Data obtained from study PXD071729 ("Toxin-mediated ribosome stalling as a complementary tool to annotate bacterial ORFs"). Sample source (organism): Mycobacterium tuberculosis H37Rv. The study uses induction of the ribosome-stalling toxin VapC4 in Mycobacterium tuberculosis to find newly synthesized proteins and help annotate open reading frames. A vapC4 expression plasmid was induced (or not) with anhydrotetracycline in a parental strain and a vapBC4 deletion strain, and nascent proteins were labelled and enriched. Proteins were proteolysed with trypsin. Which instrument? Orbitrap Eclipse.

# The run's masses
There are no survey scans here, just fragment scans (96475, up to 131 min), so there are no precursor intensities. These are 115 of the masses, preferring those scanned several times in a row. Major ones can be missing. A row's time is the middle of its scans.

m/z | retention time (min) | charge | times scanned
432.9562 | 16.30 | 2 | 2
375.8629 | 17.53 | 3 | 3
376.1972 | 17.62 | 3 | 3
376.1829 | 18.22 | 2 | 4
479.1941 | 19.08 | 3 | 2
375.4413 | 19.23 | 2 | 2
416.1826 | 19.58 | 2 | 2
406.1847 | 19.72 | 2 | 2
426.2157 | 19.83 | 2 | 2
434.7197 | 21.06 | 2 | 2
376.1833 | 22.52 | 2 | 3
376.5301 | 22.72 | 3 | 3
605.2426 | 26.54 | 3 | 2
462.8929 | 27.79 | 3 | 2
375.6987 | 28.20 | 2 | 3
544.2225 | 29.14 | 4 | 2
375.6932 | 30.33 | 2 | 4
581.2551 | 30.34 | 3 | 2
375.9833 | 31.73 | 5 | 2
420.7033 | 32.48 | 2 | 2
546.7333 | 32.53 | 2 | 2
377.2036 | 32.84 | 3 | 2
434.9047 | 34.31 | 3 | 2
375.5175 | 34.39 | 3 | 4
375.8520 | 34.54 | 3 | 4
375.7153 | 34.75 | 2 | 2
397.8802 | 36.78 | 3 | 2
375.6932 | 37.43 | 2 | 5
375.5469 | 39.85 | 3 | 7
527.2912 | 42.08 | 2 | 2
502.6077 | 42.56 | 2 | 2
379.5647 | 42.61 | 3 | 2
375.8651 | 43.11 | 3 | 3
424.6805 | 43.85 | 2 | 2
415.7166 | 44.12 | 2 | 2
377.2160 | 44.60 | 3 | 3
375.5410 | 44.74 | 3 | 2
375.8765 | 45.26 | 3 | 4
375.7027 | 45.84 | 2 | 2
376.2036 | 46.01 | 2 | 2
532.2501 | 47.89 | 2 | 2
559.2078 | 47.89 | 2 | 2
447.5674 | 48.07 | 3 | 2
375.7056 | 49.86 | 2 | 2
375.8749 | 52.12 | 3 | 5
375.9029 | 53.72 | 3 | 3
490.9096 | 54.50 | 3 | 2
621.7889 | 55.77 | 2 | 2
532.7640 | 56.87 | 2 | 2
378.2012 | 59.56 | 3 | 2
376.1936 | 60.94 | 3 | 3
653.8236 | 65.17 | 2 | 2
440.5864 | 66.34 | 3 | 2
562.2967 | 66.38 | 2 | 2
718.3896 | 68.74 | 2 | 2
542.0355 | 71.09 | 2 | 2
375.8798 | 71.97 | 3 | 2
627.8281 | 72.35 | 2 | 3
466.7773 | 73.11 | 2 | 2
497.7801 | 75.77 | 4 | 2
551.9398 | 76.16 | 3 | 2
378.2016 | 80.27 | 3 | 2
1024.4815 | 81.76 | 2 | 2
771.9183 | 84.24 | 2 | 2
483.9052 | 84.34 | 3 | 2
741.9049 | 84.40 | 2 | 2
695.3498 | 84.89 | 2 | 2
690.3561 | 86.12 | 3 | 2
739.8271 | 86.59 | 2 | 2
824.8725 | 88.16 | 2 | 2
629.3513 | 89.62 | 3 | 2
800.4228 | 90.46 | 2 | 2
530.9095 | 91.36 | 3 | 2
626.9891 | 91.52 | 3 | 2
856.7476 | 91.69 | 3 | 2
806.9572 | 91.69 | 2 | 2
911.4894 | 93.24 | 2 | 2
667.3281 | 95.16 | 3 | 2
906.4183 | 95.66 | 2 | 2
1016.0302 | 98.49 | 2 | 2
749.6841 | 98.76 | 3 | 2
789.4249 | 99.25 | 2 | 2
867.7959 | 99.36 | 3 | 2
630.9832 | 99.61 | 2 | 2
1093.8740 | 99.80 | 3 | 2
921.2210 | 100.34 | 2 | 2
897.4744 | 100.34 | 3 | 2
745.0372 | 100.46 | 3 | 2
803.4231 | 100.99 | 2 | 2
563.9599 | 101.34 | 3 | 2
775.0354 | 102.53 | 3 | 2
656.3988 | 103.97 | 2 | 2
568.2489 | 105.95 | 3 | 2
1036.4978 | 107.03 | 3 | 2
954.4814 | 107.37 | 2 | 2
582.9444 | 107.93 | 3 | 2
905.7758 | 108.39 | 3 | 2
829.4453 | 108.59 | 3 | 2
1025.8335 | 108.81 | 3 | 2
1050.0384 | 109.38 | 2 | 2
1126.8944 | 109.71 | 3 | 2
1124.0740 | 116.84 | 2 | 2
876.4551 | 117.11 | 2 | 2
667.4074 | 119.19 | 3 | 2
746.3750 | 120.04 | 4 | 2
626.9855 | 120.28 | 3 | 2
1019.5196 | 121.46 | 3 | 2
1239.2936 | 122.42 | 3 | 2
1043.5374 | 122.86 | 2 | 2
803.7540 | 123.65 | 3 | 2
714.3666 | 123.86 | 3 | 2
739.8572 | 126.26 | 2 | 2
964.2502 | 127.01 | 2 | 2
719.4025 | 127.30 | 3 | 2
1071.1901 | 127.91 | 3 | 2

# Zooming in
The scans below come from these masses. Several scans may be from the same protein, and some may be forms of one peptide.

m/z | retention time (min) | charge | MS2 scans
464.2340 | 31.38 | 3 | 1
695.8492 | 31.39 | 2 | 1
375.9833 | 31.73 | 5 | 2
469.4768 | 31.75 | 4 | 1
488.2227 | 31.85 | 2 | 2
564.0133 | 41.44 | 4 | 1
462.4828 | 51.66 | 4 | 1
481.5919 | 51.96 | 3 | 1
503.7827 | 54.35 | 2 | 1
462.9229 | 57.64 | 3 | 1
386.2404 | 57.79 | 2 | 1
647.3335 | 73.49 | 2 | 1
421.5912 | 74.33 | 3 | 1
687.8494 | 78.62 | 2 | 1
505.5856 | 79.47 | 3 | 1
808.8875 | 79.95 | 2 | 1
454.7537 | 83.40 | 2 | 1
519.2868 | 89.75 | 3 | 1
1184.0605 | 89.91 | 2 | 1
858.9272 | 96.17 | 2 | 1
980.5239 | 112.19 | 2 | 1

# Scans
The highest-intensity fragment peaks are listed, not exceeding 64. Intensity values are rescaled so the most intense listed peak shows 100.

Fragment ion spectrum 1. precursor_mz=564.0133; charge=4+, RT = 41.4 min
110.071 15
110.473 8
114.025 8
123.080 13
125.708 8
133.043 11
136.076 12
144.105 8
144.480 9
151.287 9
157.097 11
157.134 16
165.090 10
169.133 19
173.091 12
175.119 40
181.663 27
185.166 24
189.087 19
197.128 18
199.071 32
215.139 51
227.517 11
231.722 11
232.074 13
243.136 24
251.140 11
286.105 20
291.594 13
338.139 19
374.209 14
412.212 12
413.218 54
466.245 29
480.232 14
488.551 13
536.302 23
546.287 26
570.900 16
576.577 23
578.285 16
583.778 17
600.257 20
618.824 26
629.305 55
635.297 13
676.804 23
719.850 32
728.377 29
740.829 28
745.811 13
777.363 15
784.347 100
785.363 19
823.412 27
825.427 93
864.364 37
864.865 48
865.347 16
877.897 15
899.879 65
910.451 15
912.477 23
Possible identities: {"ELVIAC[Carbamidomethyl]SQADRTDTDEHHR": "firm, 99%"}
From: HTH-type transcriptional regulator RipA (Rv3833, P96245)
Peak identities: 110.071 (imm. H) | 133.043 (imm. C(cam)) | 175.119 (y(1)) | 215.139 (a(2)) | 243.136 (b(2)) | 576.577 (y(14)^3+) | 578.285 (y(4)) | 583.778 (y(9)^2+) | 600.257 (y(15)^3+) | 676.804 (y(11)^2+) | 740.829 (y(12)^2+) | 784.347 (y(13)^2+) | 864.364 (y(14)^2+) | 864.865 (y(14)^2+ isotope) | 899.879 (y(15)^2+)
Probably co-isolated: DTSPVYYQR, charge 2, m/z 564.77; its peaks: 466.245 (y(3)) | 629.305 (y(4)) | 728.377 (y(5)) | 825.427 (y(6))

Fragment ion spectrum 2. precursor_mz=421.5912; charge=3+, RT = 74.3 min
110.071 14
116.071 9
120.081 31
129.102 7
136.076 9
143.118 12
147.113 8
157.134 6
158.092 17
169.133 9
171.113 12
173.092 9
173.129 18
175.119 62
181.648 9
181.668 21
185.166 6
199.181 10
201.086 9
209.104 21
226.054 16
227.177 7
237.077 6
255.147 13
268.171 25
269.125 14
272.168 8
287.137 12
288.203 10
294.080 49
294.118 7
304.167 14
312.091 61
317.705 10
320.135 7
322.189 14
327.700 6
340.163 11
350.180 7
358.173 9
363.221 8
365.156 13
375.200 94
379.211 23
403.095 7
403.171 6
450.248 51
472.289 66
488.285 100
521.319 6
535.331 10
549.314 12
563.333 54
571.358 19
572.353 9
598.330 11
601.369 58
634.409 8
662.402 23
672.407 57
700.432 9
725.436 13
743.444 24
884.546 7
Possible identities: {"LQHALVLLAER": "firm, 99%"}
From: HTH-type transcriptional regulator RipA (Rv3833, P96245)
Peak identities: 110.071 (imm. H) | 158.092 (y(1)-NH3) | 173.092 (int(AE-CO)) | 175.119 (y(1)) | 199.181 (int(LL-CO)) | 201.086 (int(AE)) | 209.104 (int(HA)) | 227.177 (int(LL)) | 287.137 (y(2)-NH3) | 304.167 (y(2)) | 322.189 (int(HAL)) | 358.173 (y(3)-NH3) | 375.200 (y(3)) | 379.211 (b(3)) | 450.248 (b(4)) | 488.285 (y(4)) | 563.333 (b(5)) | 601.369 (y(5)) | 634.409 (a(6)) | 662.402 (b(6)) | 700.432 (y(6))

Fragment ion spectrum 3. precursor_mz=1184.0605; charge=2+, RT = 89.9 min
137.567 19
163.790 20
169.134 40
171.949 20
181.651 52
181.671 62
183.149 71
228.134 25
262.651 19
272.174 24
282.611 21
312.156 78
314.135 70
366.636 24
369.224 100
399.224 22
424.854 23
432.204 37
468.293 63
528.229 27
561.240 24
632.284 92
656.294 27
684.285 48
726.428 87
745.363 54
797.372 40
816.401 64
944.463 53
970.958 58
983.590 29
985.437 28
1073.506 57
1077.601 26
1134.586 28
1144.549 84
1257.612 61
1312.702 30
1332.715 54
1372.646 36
Possible identities: {"TDPIPVDQEDLAEQAIAEC[Carbamidomethyl]PR": "firm, 99%"}
From: Ferredoxin (fdxD, I6X7H4)
Peak identities: 272.174 (y(2)) | 312.156 (int(PVD)) | 314.135 (b(3)) | 432.204 (y(3)) | 561.240 (y(4)) | 632.284 (y(5)) | 684.285 (int(PVDQED)) | 745.363 (y(6)) | 816.401 (y(7)) | 944.463 (y(8)) | 970.958 (y(17)^2+) | 1073.506 (y(9)) | 1144.549 (y(10)) | 1257.612 (y(11)) | 1372.646 (y(12))

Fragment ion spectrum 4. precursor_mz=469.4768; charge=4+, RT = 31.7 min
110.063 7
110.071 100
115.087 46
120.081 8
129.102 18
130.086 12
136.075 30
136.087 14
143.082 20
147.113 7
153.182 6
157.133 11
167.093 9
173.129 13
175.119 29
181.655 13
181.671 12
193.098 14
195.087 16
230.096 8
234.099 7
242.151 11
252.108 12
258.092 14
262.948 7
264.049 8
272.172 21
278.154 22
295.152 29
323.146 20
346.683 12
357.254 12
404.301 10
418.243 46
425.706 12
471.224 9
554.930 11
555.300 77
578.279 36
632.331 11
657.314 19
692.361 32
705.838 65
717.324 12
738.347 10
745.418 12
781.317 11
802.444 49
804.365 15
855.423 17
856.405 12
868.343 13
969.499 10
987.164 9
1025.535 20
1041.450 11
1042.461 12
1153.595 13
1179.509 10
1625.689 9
Possible identities: {"AAAGGHPC[Carbamidomethyl]QGLYHHSVGR": "firm, 99%"}
From: Alpha/beta hydrolase (Rv0272c, P95229)
Peak identities: 110.071 (imm. H) | 115.087 (a(2)) | 136.075 (imm. Y) | 143.082 (b(2)) | 167.093 (int(GH-CO)) | 175.119 (y(1)) | 195.087 (int(GH)) | 230.096 (int(PC[Carbamidomethyl]-CO)) | 252.108 (int(GGH)) | 258.092 (int(PC[Carbamidomethyl])) | 278.154 (y(5)^2+) | 323.146 (int(AGGH)) | 346.683 (y(6)^2+) | 418.243 (y(4)) | 555.300 (y(5)) | 578.279 (y(16)^3+) | 657.314 (y(11)^2+) | 692.361 (y(6)) | 705.838 (y(12)^2+) | 855.423 (y(7)) | 1025.535 (y(9)) | 1153.595 (y(10))

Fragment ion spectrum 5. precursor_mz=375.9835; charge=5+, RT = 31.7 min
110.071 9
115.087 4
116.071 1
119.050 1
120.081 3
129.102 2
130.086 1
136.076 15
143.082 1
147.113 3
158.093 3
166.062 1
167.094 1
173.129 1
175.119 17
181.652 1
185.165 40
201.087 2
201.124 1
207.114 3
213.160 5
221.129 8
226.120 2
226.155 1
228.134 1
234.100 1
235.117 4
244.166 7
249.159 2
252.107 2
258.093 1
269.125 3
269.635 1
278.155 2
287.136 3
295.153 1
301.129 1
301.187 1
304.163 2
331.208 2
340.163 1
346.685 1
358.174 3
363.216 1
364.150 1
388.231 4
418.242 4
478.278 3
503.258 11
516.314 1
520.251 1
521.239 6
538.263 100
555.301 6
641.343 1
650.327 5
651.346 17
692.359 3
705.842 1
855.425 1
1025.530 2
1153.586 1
Possible identities: {"AAAGGHPC[Carbamidomethyl]QGLYHHSVGR selected as M+1": "firm, 99%"}
From: Alpha/beta hydrolase (Rv0272c, P95229)
Peak identities: 110.071 (imm. H) | 115.087 (a(2)) | 136.076 (imm. Y) | 143.082 (b(2)) | 158.093 (y(1)-NH3) | 175.119 (y(1)) | 252.107 (int(GGH)) | 258.093 (int(PC[Carbamidomethyl])) | 278.155 (y(5)^2+) | 301.129 (int(YH)) | 331.208 (y(3)) | 346.685 (y(6)^2+) | 418.242 (y(4)) | 555.301 (y(5)) | 692.359 (y(6)) | 705.842 (y(12)^2+) | 855.425 (y(7)) | 1025.530 (y(9)) | 1153.586 (y(10))

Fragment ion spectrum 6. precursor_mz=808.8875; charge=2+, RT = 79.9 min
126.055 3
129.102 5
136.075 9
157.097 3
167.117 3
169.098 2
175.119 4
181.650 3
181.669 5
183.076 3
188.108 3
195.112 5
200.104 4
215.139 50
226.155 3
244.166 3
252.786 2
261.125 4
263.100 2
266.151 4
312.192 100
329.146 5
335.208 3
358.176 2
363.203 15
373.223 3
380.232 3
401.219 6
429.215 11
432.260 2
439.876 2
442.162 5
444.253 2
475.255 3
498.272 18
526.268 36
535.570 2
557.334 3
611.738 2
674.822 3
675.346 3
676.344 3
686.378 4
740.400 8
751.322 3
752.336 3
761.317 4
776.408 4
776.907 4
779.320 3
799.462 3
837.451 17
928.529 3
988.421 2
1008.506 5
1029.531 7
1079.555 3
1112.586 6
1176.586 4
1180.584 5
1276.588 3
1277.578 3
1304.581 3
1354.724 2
Possible identities: {"GVETGDGYPPPAYPPV selected as M+1": "fair, 80%", "other": "speculative, 20%"}
From: Conserved protein (Rv0157A, I6WXK8), if the peptide is right
Peak identities: 129.102 (a(2)) | 136.075 (imm. Y) | 157.097 (b(2)) | 167.117 (int(PP-CO)) | 169.098 (int(PA)) | 195.112 (int(PP)) | 215.139 (y(2)) | 261.125 (int(YP)) | 266.151 (int(PPA)) | 312.192 (y(3)) | 358.176 (int(YPP)) | 363.203 (int(PPPA)) | 429.215 (int(PPAY)) | 475.255 (y(4)) | 526.268 (int(PPPAY)) | 740.400 (y(7)) | 751.322 (a(8)) | 761.317 (b(8)-H2O) | 779.320 (b(8)) | 837.451 (y(8)) | 1276.588 (a(13)) | 1304.581 (b(13))

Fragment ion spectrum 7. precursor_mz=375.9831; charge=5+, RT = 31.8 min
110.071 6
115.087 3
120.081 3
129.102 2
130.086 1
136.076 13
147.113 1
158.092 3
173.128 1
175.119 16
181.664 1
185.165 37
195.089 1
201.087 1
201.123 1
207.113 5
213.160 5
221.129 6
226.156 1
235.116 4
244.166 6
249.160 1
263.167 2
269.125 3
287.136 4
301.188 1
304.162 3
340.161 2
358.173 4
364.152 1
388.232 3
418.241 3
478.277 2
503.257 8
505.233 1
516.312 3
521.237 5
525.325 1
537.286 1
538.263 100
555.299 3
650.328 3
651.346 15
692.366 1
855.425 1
Possible identities: {"AAAGGHPC[Carbamidomethyl]QGLYHHSVGR selected as M+1": "good, 90%"}
From: Alpha/beta hydrolase (Rv0272c, P95229)
Peak identities: 110.071 (imm. H) | 115.087 (a(2)) | 136.076 (imm. Y) | 158.092 (y(1)-NH3) | 175.119 (y(1)) | 195.089 (int(GH)) | 418.241 (y(4)) | 537.286 (y(5)-H2O) | 555.299 (y(5)) | 692.366 (y(6)) | 855.425 (y(7))

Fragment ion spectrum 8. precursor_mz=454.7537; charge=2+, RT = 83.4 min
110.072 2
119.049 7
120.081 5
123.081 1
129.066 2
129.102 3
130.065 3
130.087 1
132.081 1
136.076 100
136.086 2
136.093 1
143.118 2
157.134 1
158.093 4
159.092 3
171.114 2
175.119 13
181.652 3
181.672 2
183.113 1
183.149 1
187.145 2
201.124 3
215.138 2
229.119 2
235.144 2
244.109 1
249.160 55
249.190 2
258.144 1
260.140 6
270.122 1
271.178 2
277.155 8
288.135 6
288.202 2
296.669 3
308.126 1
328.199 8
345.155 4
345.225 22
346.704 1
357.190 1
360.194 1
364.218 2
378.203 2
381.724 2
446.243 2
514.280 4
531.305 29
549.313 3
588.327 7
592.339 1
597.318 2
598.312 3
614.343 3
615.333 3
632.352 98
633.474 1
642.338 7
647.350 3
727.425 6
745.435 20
Possible identities: {"YLTWGLR": "firm, 99%"}
From: Conserved protein (Rv0157A, I6WXK8)
Peak identities: 136.076 (imm. Y) | 143.118 (int(GL-CO)) | 158.093 (y(1)-NH3) | 159.092 (imm. W) | 171.114 (int(GL)) | 175.119 (y(1)) | 187.145 (int(LT-CO)) | 215.138 (int(LT)) | 244.109 (int(WG)) | 249.160 (a(2)) | 260.140 (int(TW-CO)) | 270.122 (int(TW-H2O)) | 271.178 (y(2)-NH3) | 277.155 (b(2)) | 288.135 (int(TW)) | 288.202 (y(2)) | 328.199 (y(3)-NH3) | 345.155 (int(TWG)) | 345.225 (y(3)) | 357.190 (int(WGL)) | 360.194 (b(3)-H2O) | 364.218 (y(6)-H2O^2+) | 378.203 (b(3)) | 446.243 (precursor-NH3^2+) | 514.280 (y(4)-NH3) | 531.305 (y(4)) | 614.343 (y(5)-H2O) | 632.352 (y(5)) | 727.425 (y(6)-H2O) | 745.435 (y(6))

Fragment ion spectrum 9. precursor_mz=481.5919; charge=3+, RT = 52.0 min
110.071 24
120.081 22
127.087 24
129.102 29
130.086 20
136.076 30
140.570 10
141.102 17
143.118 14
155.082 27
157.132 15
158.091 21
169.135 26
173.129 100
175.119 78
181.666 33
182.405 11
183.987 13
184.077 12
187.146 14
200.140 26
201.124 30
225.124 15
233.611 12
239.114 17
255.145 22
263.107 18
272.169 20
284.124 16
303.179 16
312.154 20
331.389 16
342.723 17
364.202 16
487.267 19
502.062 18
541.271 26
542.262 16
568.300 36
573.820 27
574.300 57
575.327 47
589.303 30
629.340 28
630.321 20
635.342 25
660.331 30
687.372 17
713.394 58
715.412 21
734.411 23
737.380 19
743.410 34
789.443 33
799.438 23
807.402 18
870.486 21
Possible identities: {"SIEATAAGLGPDGKR": "fair, 65%", "other": "speculative, 35%"}
From: Probable dehydrogenase (Rv1432, O06826), if the peptide is right
Peak identities: 158.091 (y(1)-NH3) | 173.129 (a(2)) | 175.119 (y(1)) | 201.124 (b(2)) | 312.154 (b(3)-H2O) | 629.340 (y(6)) | 799.438 (y(8)) | 870.486 (y(9))

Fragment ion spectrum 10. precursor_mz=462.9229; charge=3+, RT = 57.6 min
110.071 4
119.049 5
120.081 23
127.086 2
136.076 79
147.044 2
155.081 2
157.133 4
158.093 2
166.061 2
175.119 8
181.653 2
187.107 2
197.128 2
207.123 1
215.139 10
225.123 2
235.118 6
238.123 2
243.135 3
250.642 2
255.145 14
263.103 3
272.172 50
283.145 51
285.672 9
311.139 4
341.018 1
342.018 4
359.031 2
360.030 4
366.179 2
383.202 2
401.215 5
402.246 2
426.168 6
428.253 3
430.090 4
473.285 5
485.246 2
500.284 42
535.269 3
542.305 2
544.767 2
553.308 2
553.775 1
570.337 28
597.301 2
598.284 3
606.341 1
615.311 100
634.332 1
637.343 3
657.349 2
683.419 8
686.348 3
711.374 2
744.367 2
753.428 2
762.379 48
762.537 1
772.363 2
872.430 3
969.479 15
Possible identities: {"LGERPTVVC[Carbamidomethyl]LSR": "tentative, 55%", "other": "tentative, 45%"}
From: GDP-mannose-dependent alpha-(1-6)-phosphatidylinositol monomannoside mannosyltransferase (pimB, P9WMZ3), if the peptide is right
Peak identities: 158.093 (y(1)-NH3) | 175.119 (y(1)) | 535.269 (y(4)) | 553.308 (b(5)) | 634.332 (y(5)) | 637.343 (y(11)^2+) | 753.428 (b(7))
Probably co-isolated: YFDVEPR, charge 2, m/z 463.22; its peaks: 272.172 (y(2)) | 311.139 (b(2)) | 401.215 (y(3)) | 426.168 (b(3)) | 500.284 (y(4)) | 615.311 (y(5)) | 762.379 (y(6))

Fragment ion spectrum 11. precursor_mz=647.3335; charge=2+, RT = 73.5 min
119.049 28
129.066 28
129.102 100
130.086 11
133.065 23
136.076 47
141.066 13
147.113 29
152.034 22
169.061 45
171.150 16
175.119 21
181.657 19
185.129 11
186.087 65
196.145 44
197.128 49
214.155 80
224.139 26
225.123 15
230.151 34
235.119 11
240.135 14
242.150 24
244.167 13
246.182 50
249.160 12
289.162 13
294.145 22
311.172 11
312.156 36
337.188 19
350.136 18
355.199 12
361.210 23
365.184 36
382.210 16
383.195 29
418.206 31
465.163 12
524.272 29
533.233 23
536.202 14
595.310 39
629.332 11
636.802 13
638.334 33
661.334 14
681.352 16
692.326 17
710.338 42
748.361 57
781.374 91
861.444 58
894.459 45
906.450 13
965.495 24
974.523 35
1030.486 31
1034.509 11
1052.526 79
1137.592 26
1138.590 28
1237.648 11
Possible identities: {"QLSALADAYDVK": "good, 90%"}
From: Uncharacterized protein Rv0647c (Rv0647c, P9WQI1)
Peak identities: 129.102 (y(1)-H2O) | 130.086 (y(1)-NH3) | 136.076 (imm. Y) | 147.113 (y(1)) | 185.129 (int(AL)) | 214.155 (a(2)) | 224.139 (b(2)-H2O) | 225.123 (b(2)-NH3) | 242.150 (b(2)) | 246.182 (y(2)) | 311.172 (b(3)-H2O) | 312.156 (b(3)-NH3) | 350.136 (int(DAY)) | 361.210 (y(3)) | 382.210 (b(4)-H2O) | 383.195 (b(4)-NH3) | 465.163 (int(DAYD)) | 524.272 (y(4)) | 595.310 (y(5)) | 638.334 (precursor-H2O^2+) | 681.352 (b(7)-H2O) | 692.326 (y(6)-H2O) | 710.338 (y(6)) | 781.374 (y(7)) | 894.459 (y(8)) | 965.495 (y(9)) | 1030.486 (b(10)-H2O) | 1034.509 (y(10)-H2O) | 1052.526 (y(10))

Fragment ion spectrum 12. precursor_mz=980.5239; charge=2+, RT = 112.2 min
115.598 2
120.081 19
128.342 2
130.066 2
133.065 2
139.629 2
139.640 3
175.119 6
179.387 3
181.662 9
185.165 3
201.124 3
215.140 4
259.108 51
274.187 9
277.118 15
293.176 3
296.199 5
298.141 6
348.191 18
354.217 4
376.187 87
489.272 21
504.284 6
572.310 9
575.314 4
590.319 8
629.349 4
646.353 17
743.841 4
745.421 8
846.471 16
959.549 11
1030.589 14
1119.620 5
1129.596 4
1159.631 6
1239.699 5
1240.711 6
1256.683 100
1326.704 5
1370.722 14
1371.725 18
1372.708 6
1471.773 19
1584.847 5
Possible identities: {"[Acetyl]-SFVITNPEALTVAATEVR": "firm, 99%"}
From: PE-PGRS family protein PE25 (PE25, I6X486)
Peak identities: 120.081 (imm. F) | 175.119 (y(1)) | 201.124 (int(TV)) | 215.140 (int(IT)) | 259.108 (b(2)-H2O) | 274.187 (y(2)) | 277.118 (b(2)) | 298.141 (int(PEA)) | 348.191 (a(3)) | 376.187 (b(3)) | 489.272 (b(4)) | 504.284 (y(4)) | 572.310 (b(5)-H2O) | 575.314 (y(5)) | 590.319 (b(5)) | 646.353 (y(6)) | 745.421 (y(7)) | 846.471 (y(8)) | 959.549 (y(9)) | 1030.589 (y(10)) | 1159.631 (y(11)) | 1256.683 (y(12)) | 1370.722 (y(13)) | 1371.725 (y(13) isotope) | 1471.773 (y(14)) | 1584.847 (y(15))

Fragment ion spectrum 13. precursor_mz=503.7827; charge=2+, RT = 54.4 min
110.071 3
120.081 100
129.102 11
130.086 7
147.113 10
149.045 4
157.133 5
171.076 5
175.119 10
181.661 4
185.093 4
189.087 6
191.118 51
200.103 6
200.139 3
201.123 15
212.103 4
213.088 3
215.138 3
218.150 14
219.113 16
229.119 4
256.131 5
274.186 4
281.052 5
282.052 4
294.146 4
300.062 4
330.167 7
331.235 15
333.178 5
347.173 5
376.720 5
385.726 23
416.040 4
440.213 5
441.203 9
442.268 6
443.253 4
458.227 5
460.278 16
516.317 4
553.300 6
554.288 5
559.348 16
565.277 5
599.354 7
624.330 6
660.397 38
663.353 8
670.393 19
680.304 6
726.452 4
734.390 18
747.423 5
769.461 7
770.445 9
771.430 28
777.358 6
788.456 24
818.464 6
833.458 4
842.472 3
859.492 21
Possible identities: {"FAQTVELAK": "firm, 99%"}
From: Uncharacterized protein Rv0647c (Rv0647c, P9WQI1)
Peak identities: 120.081 (imm. F) | 129.102 (y(1)-H2O) | 130.086 (y(1)-NH3) | 147.113 (y(1)) | 191.118 (a(2)) | 200.103 (int(AQ)) | 200.139 (y(2)-H2O) | 201.123 (y(2)-NH3) | 218.150 (y(2)) | 219.113 (b(2)) | 330.167 (int(TVE)) | 331.235 (y(3)) | 347.173 (b(3)) | 385.726 (y(7)-H2O^2+) | 442.268 (y(4)-H2O) | 443.253 (y(4)-NH3) | 458.227 (int(QTVE)) | 460.278 (y(4)) | 559.348 (y(5)) | 660.397 (y(6)) | 770.445 (y(7)-H2O) | 771.430 (y(7)-NH3) | 788.456 (y(7)) | 842.472 (y(8)-NH3) | 859.492 (y(8))
Probably co-isolated: DIPDNEFR, charge 2, m/z 503.24; its peaks: 175.119 (y(1)) | 229.119 (b(2)) | 441.203 (b(4)) | 565.277 (y(4)) | 680.304 (y(5)) | 777.358 (y(6))

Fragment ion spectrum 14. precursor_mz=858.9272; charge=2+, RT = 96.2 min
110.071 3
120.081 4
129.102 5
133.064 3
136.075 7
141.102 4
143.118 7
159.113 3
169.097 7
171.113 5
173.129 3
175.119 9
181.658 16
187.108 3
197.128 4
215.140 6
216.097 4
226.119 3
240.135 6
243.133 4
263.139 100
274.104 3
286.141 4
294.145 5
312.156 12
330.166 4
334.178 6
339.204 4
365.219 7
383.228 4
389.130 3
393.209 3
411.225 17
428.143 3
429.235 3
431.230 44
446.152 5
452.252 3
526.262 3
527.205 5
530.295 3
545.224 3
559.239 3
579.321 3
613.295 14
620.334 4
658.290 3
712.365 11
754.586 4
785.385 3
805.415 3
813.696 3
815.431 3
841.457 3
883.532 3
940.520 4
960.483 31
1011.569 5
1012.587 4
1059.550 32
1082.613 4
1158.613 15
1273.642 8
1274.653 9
Possible identities: {"IGDGTDVVTFVSSYTR": "firm, 99%"}
From: GDP-mannose-dependent alpha-(1-6)-phosphatidylinositol monomannoside mannosyltransferase (pimB, P9WMZ3)
Peak identities: 120.081 (imm. F) | 136.075 (imm. Y) | 143.118 (a(2)) | 171.113 (b(2)) | 175.119 (y(1)) | 274.104 (int(DGT)) | 286.141 (b(3)) | 334.178 (int(FVS)) | 389.130 (int(DGTD)) | 526.262 (y(4)) | 559.239 (b(6)) | 613.295 (y(5)) | 712.365 (y(6)) | 960.483 (y(8)) | 1059.550 (y(9)) | 1158.613 (y(10)) | 1273.642 (y(11)) | 1274.653 (y(11) isotope)

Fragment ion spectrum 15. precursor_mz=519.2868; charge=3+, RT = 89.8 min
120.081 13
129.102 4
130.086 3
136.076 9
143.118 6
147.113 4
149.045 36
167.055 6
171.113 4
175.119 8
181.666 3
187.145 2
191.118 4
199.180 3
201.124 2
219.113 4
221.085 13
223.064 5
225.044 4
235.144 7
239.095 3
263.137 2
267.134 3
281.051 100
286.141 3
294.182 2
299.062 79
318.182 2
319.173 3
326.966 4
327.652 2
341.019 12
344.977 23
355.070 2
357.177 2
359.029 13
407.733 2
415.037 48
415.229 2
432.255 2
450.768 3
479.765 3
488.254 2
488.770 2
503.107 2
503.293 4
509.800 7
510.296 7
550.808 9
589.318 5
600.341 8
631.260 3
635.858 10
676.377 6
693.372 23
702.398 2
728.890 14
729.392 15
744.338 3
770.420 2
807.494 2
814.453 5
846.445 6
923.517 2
Possible identities: {"VADAVAELLIDRDR": "firm, 99%"}
From: GDP-mannose-dependent alpha-(1-6)-phosphatidylinositol monomannoside mannosyltransferase (pimB, P9WMZ3)
Peak identities: 143.118 (a(2)) | 171.113 (b(2)) | 175.119 (y(1)) | 286.141 (b(3)) | 357.177 (b(4)) | 450.768 (y(7)^2+) | 550.808 (y(9)^2+) | 600.341 (y(10)^2+) | 635.858 (y(11)^2+) | 693.372 (y(12)^2+) | 728.890 (y(13)^2+) | 729.392 (y(13)^2+ isotope) | 770.420 (y(6)-NH3)

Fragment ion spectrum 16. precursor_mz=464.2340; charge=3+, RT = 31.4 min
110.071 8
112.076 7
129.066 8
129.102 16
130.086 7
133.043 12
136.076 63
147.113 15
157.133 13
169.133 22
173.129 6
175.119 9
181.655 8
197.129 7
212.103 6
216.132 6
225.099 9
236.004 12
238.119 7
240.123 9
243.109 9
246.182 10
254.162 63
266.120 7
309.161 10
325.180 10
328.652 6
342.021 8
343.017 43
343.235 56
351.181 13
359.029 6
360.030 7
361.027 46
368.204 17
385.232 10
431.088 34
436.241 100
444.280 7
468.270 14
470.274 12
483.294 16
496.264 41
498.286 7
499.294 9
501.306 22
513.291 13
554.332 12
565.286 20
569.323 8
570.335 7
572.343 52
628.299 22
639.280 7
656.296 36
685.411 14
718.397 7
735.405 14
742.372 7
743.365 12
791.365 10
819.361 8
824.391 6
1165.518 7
Possible identities: {"RPNQC[Carbamidomethyl]YAGTPVK": "firm, 99%"}
From: Alpha/beta hydrolase (Rv0272c, P95229)
Peak identities: 129.066 (int(AG)) | 129.102 (y(1)-H2O) | 130.086 (y(1)-NH3) | 133.043 (imm. C(cam)) | 136.076 (imm. Y) | 147.113 (y(1)) | 169.133 (int(PV-CO)) | 197.129 (int(PV)) | 212.103 (int(PN)) | 240.123 (b(4)-NH3^2+) | 243.109 (int(NQ)) | 246.182 (y(2)) | 254.162 (b(2)) | 328.652 (b(5)^2+) | 343.235 (y(3)) | 351.181 (b(3)-NH3) | 368.204 (b(3)) | 444.280 (y(4)) | 468.270 (a(4)) | 483.294 (y(5)-H2O) | 496.264 (b(4)) | 501.306 (y(5)) | 554.332 (y(6)-H2O) | 572.343 (y(6)) | 628.299 (a(5)) | 656.296 (b(5)) | 735.405 (y(7)) | 791.365 (a(6)) | 819.361 (b(6))

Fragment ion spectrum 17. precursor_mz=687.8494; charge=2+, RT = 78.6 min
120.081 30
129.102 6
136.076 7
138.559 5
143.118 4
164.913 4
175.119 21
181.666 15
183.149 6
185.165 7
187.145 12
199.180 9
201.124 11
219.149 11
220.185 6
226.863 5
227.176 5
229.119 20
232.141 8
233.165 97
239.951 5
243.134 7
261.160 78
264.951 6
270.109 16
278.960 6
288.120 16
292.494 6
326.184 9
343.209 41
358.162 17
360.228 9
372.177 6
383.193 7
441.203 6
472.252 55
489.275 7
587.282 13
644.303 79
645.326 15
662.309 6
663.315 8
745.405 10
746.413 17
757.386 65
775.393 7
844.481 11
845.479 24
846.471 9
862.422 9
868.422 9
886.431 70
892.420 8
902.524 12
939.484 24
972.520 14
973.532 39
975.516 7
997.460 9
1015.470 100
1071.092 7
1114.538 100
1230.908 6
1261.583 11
Possible identities: {"LFVEELGDEPAR": "firm, 99%"}
From: Uncharacterized protein Rv0647c (Rv0647c, P9WQI1)
Peak identities: 120.081 (imm. F) | 175.119 (y(1)) | 201.124 (int(VE-CO)) | 229.119 (int(VE)) | 233.165 (a(2)) | 243.134 (int(EL)) | 261.160 (b(2)) | 326.184 (y(3)-NH3) | 343.209 (y(3)) | 358.162 (int(VEE)) | 360.228 (b(3)) | 372.177 (int(EEL)) | 472.252 (y(4)) | 489.275 (b(4)) | 587.282 (y(5)) | 644.303 (y(6)) | 757.386 (y(7)) | 868.422 (y(8)-H2O) | 886.431 (y(8)) | 997.460 (y(9)-H2O) | 1015.470 (y(9)) | 1114.538 (y(10))

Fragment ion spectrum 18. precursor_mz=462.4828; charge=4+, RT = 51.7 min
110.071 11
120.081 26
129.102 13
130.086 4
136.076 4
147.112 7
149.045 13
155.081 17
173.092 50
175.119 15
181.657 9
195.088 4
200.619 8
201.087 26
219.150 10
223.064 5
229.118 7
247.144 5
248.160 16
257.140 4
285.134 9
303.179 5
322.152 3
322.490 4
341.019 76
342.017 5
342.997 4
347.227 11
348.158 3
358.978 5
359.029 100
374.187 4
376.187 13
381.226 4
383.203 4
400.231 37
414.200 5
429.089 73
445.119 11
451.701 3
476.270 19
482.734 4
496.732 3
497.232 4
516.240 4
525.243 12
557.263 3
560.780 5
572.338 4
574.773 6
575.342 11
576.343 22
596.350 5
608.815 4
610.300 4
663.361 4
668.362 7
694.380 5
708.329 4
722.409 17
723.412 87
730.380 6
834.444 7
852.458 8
Possible identities: {"FHGHTQFHGVALDPQR": "firm, 99%"}
From: HTH-type transcriptional regulator RipA (Rv3833, P96245)
Peak identities: 110.071 (imm. H) | 120.081 (imm. F) | 175.119 (y(1)) | 200.619 (y(3)^2+) | 257.140 (a(2)) | 285.134 (b(2)) | 303.179 (y(2)) | 383.203 (y(3)-NH3) | 400.231 (y(3)) | 496.732 (b(8)^2+) | 516.240 (b(9)-H2O^2+) | 525.243 (b(9)^2+) | 574.773 (b(10)^2+) | 610.300 (b(11)^2+) | 708.329 (b(6))

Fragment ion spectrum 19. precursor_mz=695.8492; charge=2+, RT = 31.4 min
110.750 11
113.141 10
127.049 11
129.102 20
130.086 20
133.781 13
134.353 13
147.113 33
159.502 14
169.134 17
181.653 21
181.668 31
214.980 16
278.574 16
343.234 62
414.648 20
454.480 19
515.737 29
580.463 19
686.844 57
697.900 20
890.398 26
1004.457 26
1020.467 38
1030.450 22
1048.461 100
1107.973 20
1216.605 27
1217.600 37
Possible identities: {"RPNQC[Carbamidomethyl]YAGTPVK": "good, 90%"}
From: Alpha/beta hydrolase (Rv0272c, P95229)
Peak identities: 129.102 (y(1)-H2O) | 130.086 (y(1)-NH3) | 147.113 (y(1)) | 343.234 (y(3)) | 515.737 (b(9)-H2O^2+) | 686.844 (precursor-H2O^2+) | 890.398 (b(7)) | 1020.467 (a(9)) | 1030.450 (b(9)-H2O) | 1048.461 (b(9))

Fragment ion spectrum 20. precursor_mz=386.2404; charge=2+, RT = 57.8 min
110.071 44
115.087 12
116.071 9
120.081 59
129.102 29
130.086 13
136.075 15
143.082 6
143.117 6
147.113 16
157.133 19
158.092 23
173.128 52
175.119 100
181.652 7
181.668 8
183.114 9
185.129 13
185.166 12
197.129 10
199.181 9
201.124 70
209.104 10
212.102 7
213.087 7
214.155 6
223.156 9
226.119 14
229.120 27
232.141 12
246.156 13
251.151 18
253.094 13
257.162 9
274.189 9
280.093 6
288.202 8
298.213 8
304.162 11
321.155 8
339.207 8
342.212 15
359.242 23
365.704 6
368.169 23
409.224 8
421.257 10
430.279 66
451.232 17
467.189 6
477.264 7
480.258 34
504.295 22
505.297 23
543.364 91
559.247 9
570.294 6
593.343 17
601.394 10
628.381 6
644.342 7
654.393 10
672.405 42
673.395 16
Possible identities: {"VELALAR": "firm, 99%"}
From: SsrA-binding protein (smpB, P9WGD3)
Peak identities: 158.092 (y(1)-NH3) | 175.119 (y(1)) | 201.124 (a(2)) | 229.120 (b(2)) | 246.156 (y(2)) | 298.213 (int(LAL)) | 342.212 (y(3)-NH3) | 359.242 (y(3)) | 430.279 (y(4)) | 543.364 (y(5)) | 654.393 (y(6)-H2O) | 672.405 (y(6))

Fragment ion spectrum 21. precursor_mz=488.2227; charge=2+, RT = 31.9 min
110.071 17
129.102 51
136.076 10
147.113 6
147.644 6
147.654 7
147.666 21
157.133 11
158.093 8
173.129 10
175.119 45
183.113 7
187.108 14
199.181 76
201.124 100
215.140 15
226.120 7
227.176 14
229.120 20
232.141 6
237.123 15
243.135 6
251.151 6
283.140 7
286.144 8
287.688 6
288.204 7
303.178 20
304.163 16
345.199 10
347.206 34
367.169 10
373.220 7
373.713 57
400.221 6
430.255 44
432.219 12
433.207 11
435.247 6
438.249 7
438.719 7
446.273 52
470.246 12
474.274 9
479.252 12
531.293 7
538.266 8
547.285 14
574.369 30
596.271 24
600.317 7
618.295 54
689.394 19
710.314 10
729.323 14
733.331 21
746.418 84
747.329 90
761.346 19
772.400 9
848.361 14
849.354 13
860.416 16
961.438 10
Possible identities: {"DVDDVAGER": "good, 90%"}
From: Sec translocon accessory complex subunit YajC (yajC, P9WL75)
Peak identities: 158.093 (y(1)-NH3) | 175.119 (y(1)) | 187.108 (a(2)) | 304.163 (y(2)) | 432.219 (y(4)) | 531.293 (y(5)) | 761.346 (y(7)) | 860.416 (y(8))
Probably co-isolated: DLGDKVTAR, charge 2, m/z 487.77; its peaks: 229.120 (b(2)) | 286.144 (b(3)) | 347.206 (y(3)) | 446.273 (y(4)) | 574.369 (y(5)) | 689.394 (y(6)) | 746.418 (y(7))

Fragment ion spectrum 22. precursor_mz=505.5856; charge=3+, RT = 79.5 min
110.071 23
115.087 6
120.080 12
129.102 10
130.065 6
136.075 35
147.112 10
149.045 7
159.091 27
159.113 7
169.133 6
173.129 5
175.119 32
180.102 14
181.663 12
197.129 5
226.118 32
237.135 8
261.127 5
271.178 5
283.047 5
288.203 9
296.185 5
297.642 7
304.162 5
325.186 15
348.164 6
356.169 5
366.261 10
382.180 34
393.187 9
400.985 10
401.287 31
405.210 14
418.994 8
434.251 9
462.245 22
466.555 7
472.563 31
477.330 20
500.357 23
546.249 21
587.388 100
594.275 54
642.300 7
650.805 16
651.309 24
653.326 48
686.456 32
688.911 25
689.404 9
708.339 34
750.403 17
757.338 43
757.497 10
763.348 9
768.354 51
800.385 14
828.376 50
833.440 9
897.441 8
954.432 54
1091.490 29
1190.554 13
Possible identities: {"VPQVHWDFTTER": "firm, 99%"}
From: Uncharacterized protein Rv0647c (Rv0647c, P9WQI1)
Peak identities: 110.071 (imm. H) | 120.080 (imm. F) | 159.091 (imm. W) | 169.133 (a(2)) | 175.119 (y(1)) | 197.129 (b(2)) | 304.162 (y(2)) | 325.186 (b(3)) | 405.210 (y(3)) | 462.245 (int(PQVH)) | 472.563 (y(11)^3+) | 546.249 (y(8)^2+) | 650.805 (y(10)-H2O^2+) | 651.309 (y(10)-H2O^2+ isotope) | 653.326 (y(5)) | 708.339 (y(11)^2+) | 763.348 (int(PQVHWD)) | 768.354 (y(6)) | 954.432 (y(7)) | 1091.490 (y(8)) | 1190.554 (y(9))

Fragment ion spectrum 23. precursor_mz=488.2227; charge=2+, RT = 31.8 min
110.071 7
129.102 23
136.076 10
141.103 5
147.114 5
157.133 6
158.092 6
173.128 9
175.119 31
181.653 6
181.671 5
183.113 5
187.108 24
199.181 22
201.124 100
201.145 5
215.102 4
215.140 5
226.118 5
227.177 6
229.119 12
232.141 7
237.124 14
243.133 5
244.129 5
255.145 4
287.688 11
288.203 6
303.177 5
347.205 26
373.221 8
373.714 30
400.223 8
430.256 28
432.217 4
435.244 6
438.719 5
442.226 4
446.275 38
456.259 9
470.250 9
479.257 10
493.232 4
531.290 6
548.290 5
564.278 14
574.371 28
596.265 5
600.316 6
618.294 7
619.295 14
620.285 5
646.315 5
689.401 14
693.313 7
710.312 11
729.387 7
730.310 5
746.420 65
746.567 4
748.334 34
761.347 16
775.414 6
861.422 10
Same precursor as scan 21 and at about the same time. Recurring here: scan 21's y(1), y(4), y(5) and y(7).
Possible identities: {"DVDDVAGER": "good, 90%"}
From: Sec translocon accessory complex subunit YajC (yajC, P9WL75)
Peak identities: 158.092 (y(1)-NH3) | 175.119 (y(1)) | 187.108 (a(2)) | 215.102 (b(2)) | 432.217 (y(4)) | 531.290 (y(5)) | 646.315 (y(6)) | 761.347 (y(7))
Probably co-isolated: DLGDKVTAR, charge 2, m/z 487.77; its peaks: 229.119 (b(2)) | 347.205 (y(3)) | 446.275 (y(4)) | 574.371 (y(5)) | 746.420 (y(7))

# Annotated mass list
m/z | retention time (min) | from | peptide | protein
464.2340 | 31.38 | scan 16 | RPNQC[Carbamidomethyl]YAGTPVK | Alpha/beta hydrolase (P95229)
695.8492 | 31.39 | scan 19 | RPNQC[Carbamidomethyl]YAGTPVK | Alpha/beta hydrolase (P95229)
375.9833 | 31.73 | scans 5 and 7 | AAAGGHPC[Carbamidomethyl]QGLYHHSVGR selected as M+1 | Alpha/beta hydrolase (P95229)
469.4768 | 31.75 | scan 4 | AAAGGHPC[Carbamidomethyl]QGLYHHSVGR | Alpha/beta hydrolase (P95229)
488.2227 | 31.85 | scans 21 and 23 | DVDDVAGER | yajC
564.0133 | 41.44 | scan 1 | ELVIAC[Carbamidomethyl]SQADRTDTDEHHR | HTH-type transcriptional regulator RipA (P96245)
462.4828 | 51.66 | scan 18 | FHGHTQFHGVALDPQR | HTH-type transcriptional regulator RipA (P96245)
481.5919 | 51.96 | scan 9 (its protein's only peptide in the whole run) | SIEATAAGLGPDGKR (uncertain) | Probable dehydrogenase (O06826), if the peptide is right (rests on one peptide)
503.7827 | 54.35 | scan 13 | FAQTVELAK | Rv0647c
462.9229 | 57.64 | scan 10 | LGERPTVVC[Carbamidomethyl]LSR (uncertain) | pimB, if the peptide is right
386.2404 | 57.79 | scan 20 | VELALAR | smpB
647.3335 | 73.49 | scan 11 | QLSALADAYDVK | Rv0647c
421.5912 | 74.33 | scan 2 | LQHALVLLAER | HTH-type transcriptional regulator RipA (P96245)
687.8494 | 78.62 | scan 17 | LFVEELGDEPAR | Rv0647c
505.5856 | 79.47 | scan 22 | VPQVHWDFTTER | Rv0647c
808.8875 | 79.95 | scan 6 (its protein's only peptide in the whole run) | GVETGDGYPPPAYPPV selected as M+1 (uncertain) | Conserved protein (I6WXK8), if the peptide is right (rests on one peptide)
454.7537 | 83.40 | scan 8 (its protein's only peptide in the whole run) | YLTWGLR | Conserved protein (I6WXK8) (rests on one peptide)
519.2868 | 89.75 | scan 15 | VADAVAELLIDRDR | pimB
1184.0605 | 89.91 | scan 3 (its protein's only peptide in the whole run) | TDPIPVDQEDLAEQAIAEC[Carbamidomethyl]PR | fdxD (rests on one peptide)
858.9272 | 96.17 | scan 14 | IGDGTDVVTFVSSYTR | pimB
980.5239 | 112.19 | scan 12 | [Acetyl]-SFVITNPEALTVAATEVR | PE25

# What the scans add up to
- Scans 1, 2 and 18: 3 peptides of HTH-type transcriptional regulator RipA (Rv3833, P96245). These scans cover residues 69-84, 103-121 and 201-211 of its 263 residues.
- Scans 4, 5, 7, 16 and 19: 2 peptides of Alpha/beta hydrolase (Rv0272c, P95229). These scans cover residues 25-42 and 264-275 of its 377 residues.
- Scans 11, 13, 17 and 22: 4 peptides of Uncharacterized protein Rv0647c (Rv0647c, P9WQI1). These scans cover residues 147-158, 210-218, 267-278 and 422-433 of its 488 residues.
- Scans 14 and 15: 2 peptides of GDP-mannose-dependent alpha-(1-6)-phosphatidylinositol monomannoside mannosyltransferase (pimB, P9WMZ3). These scans cover residues 138-153 and 336-349 of its 385 residues. Scan 10 may belong here too.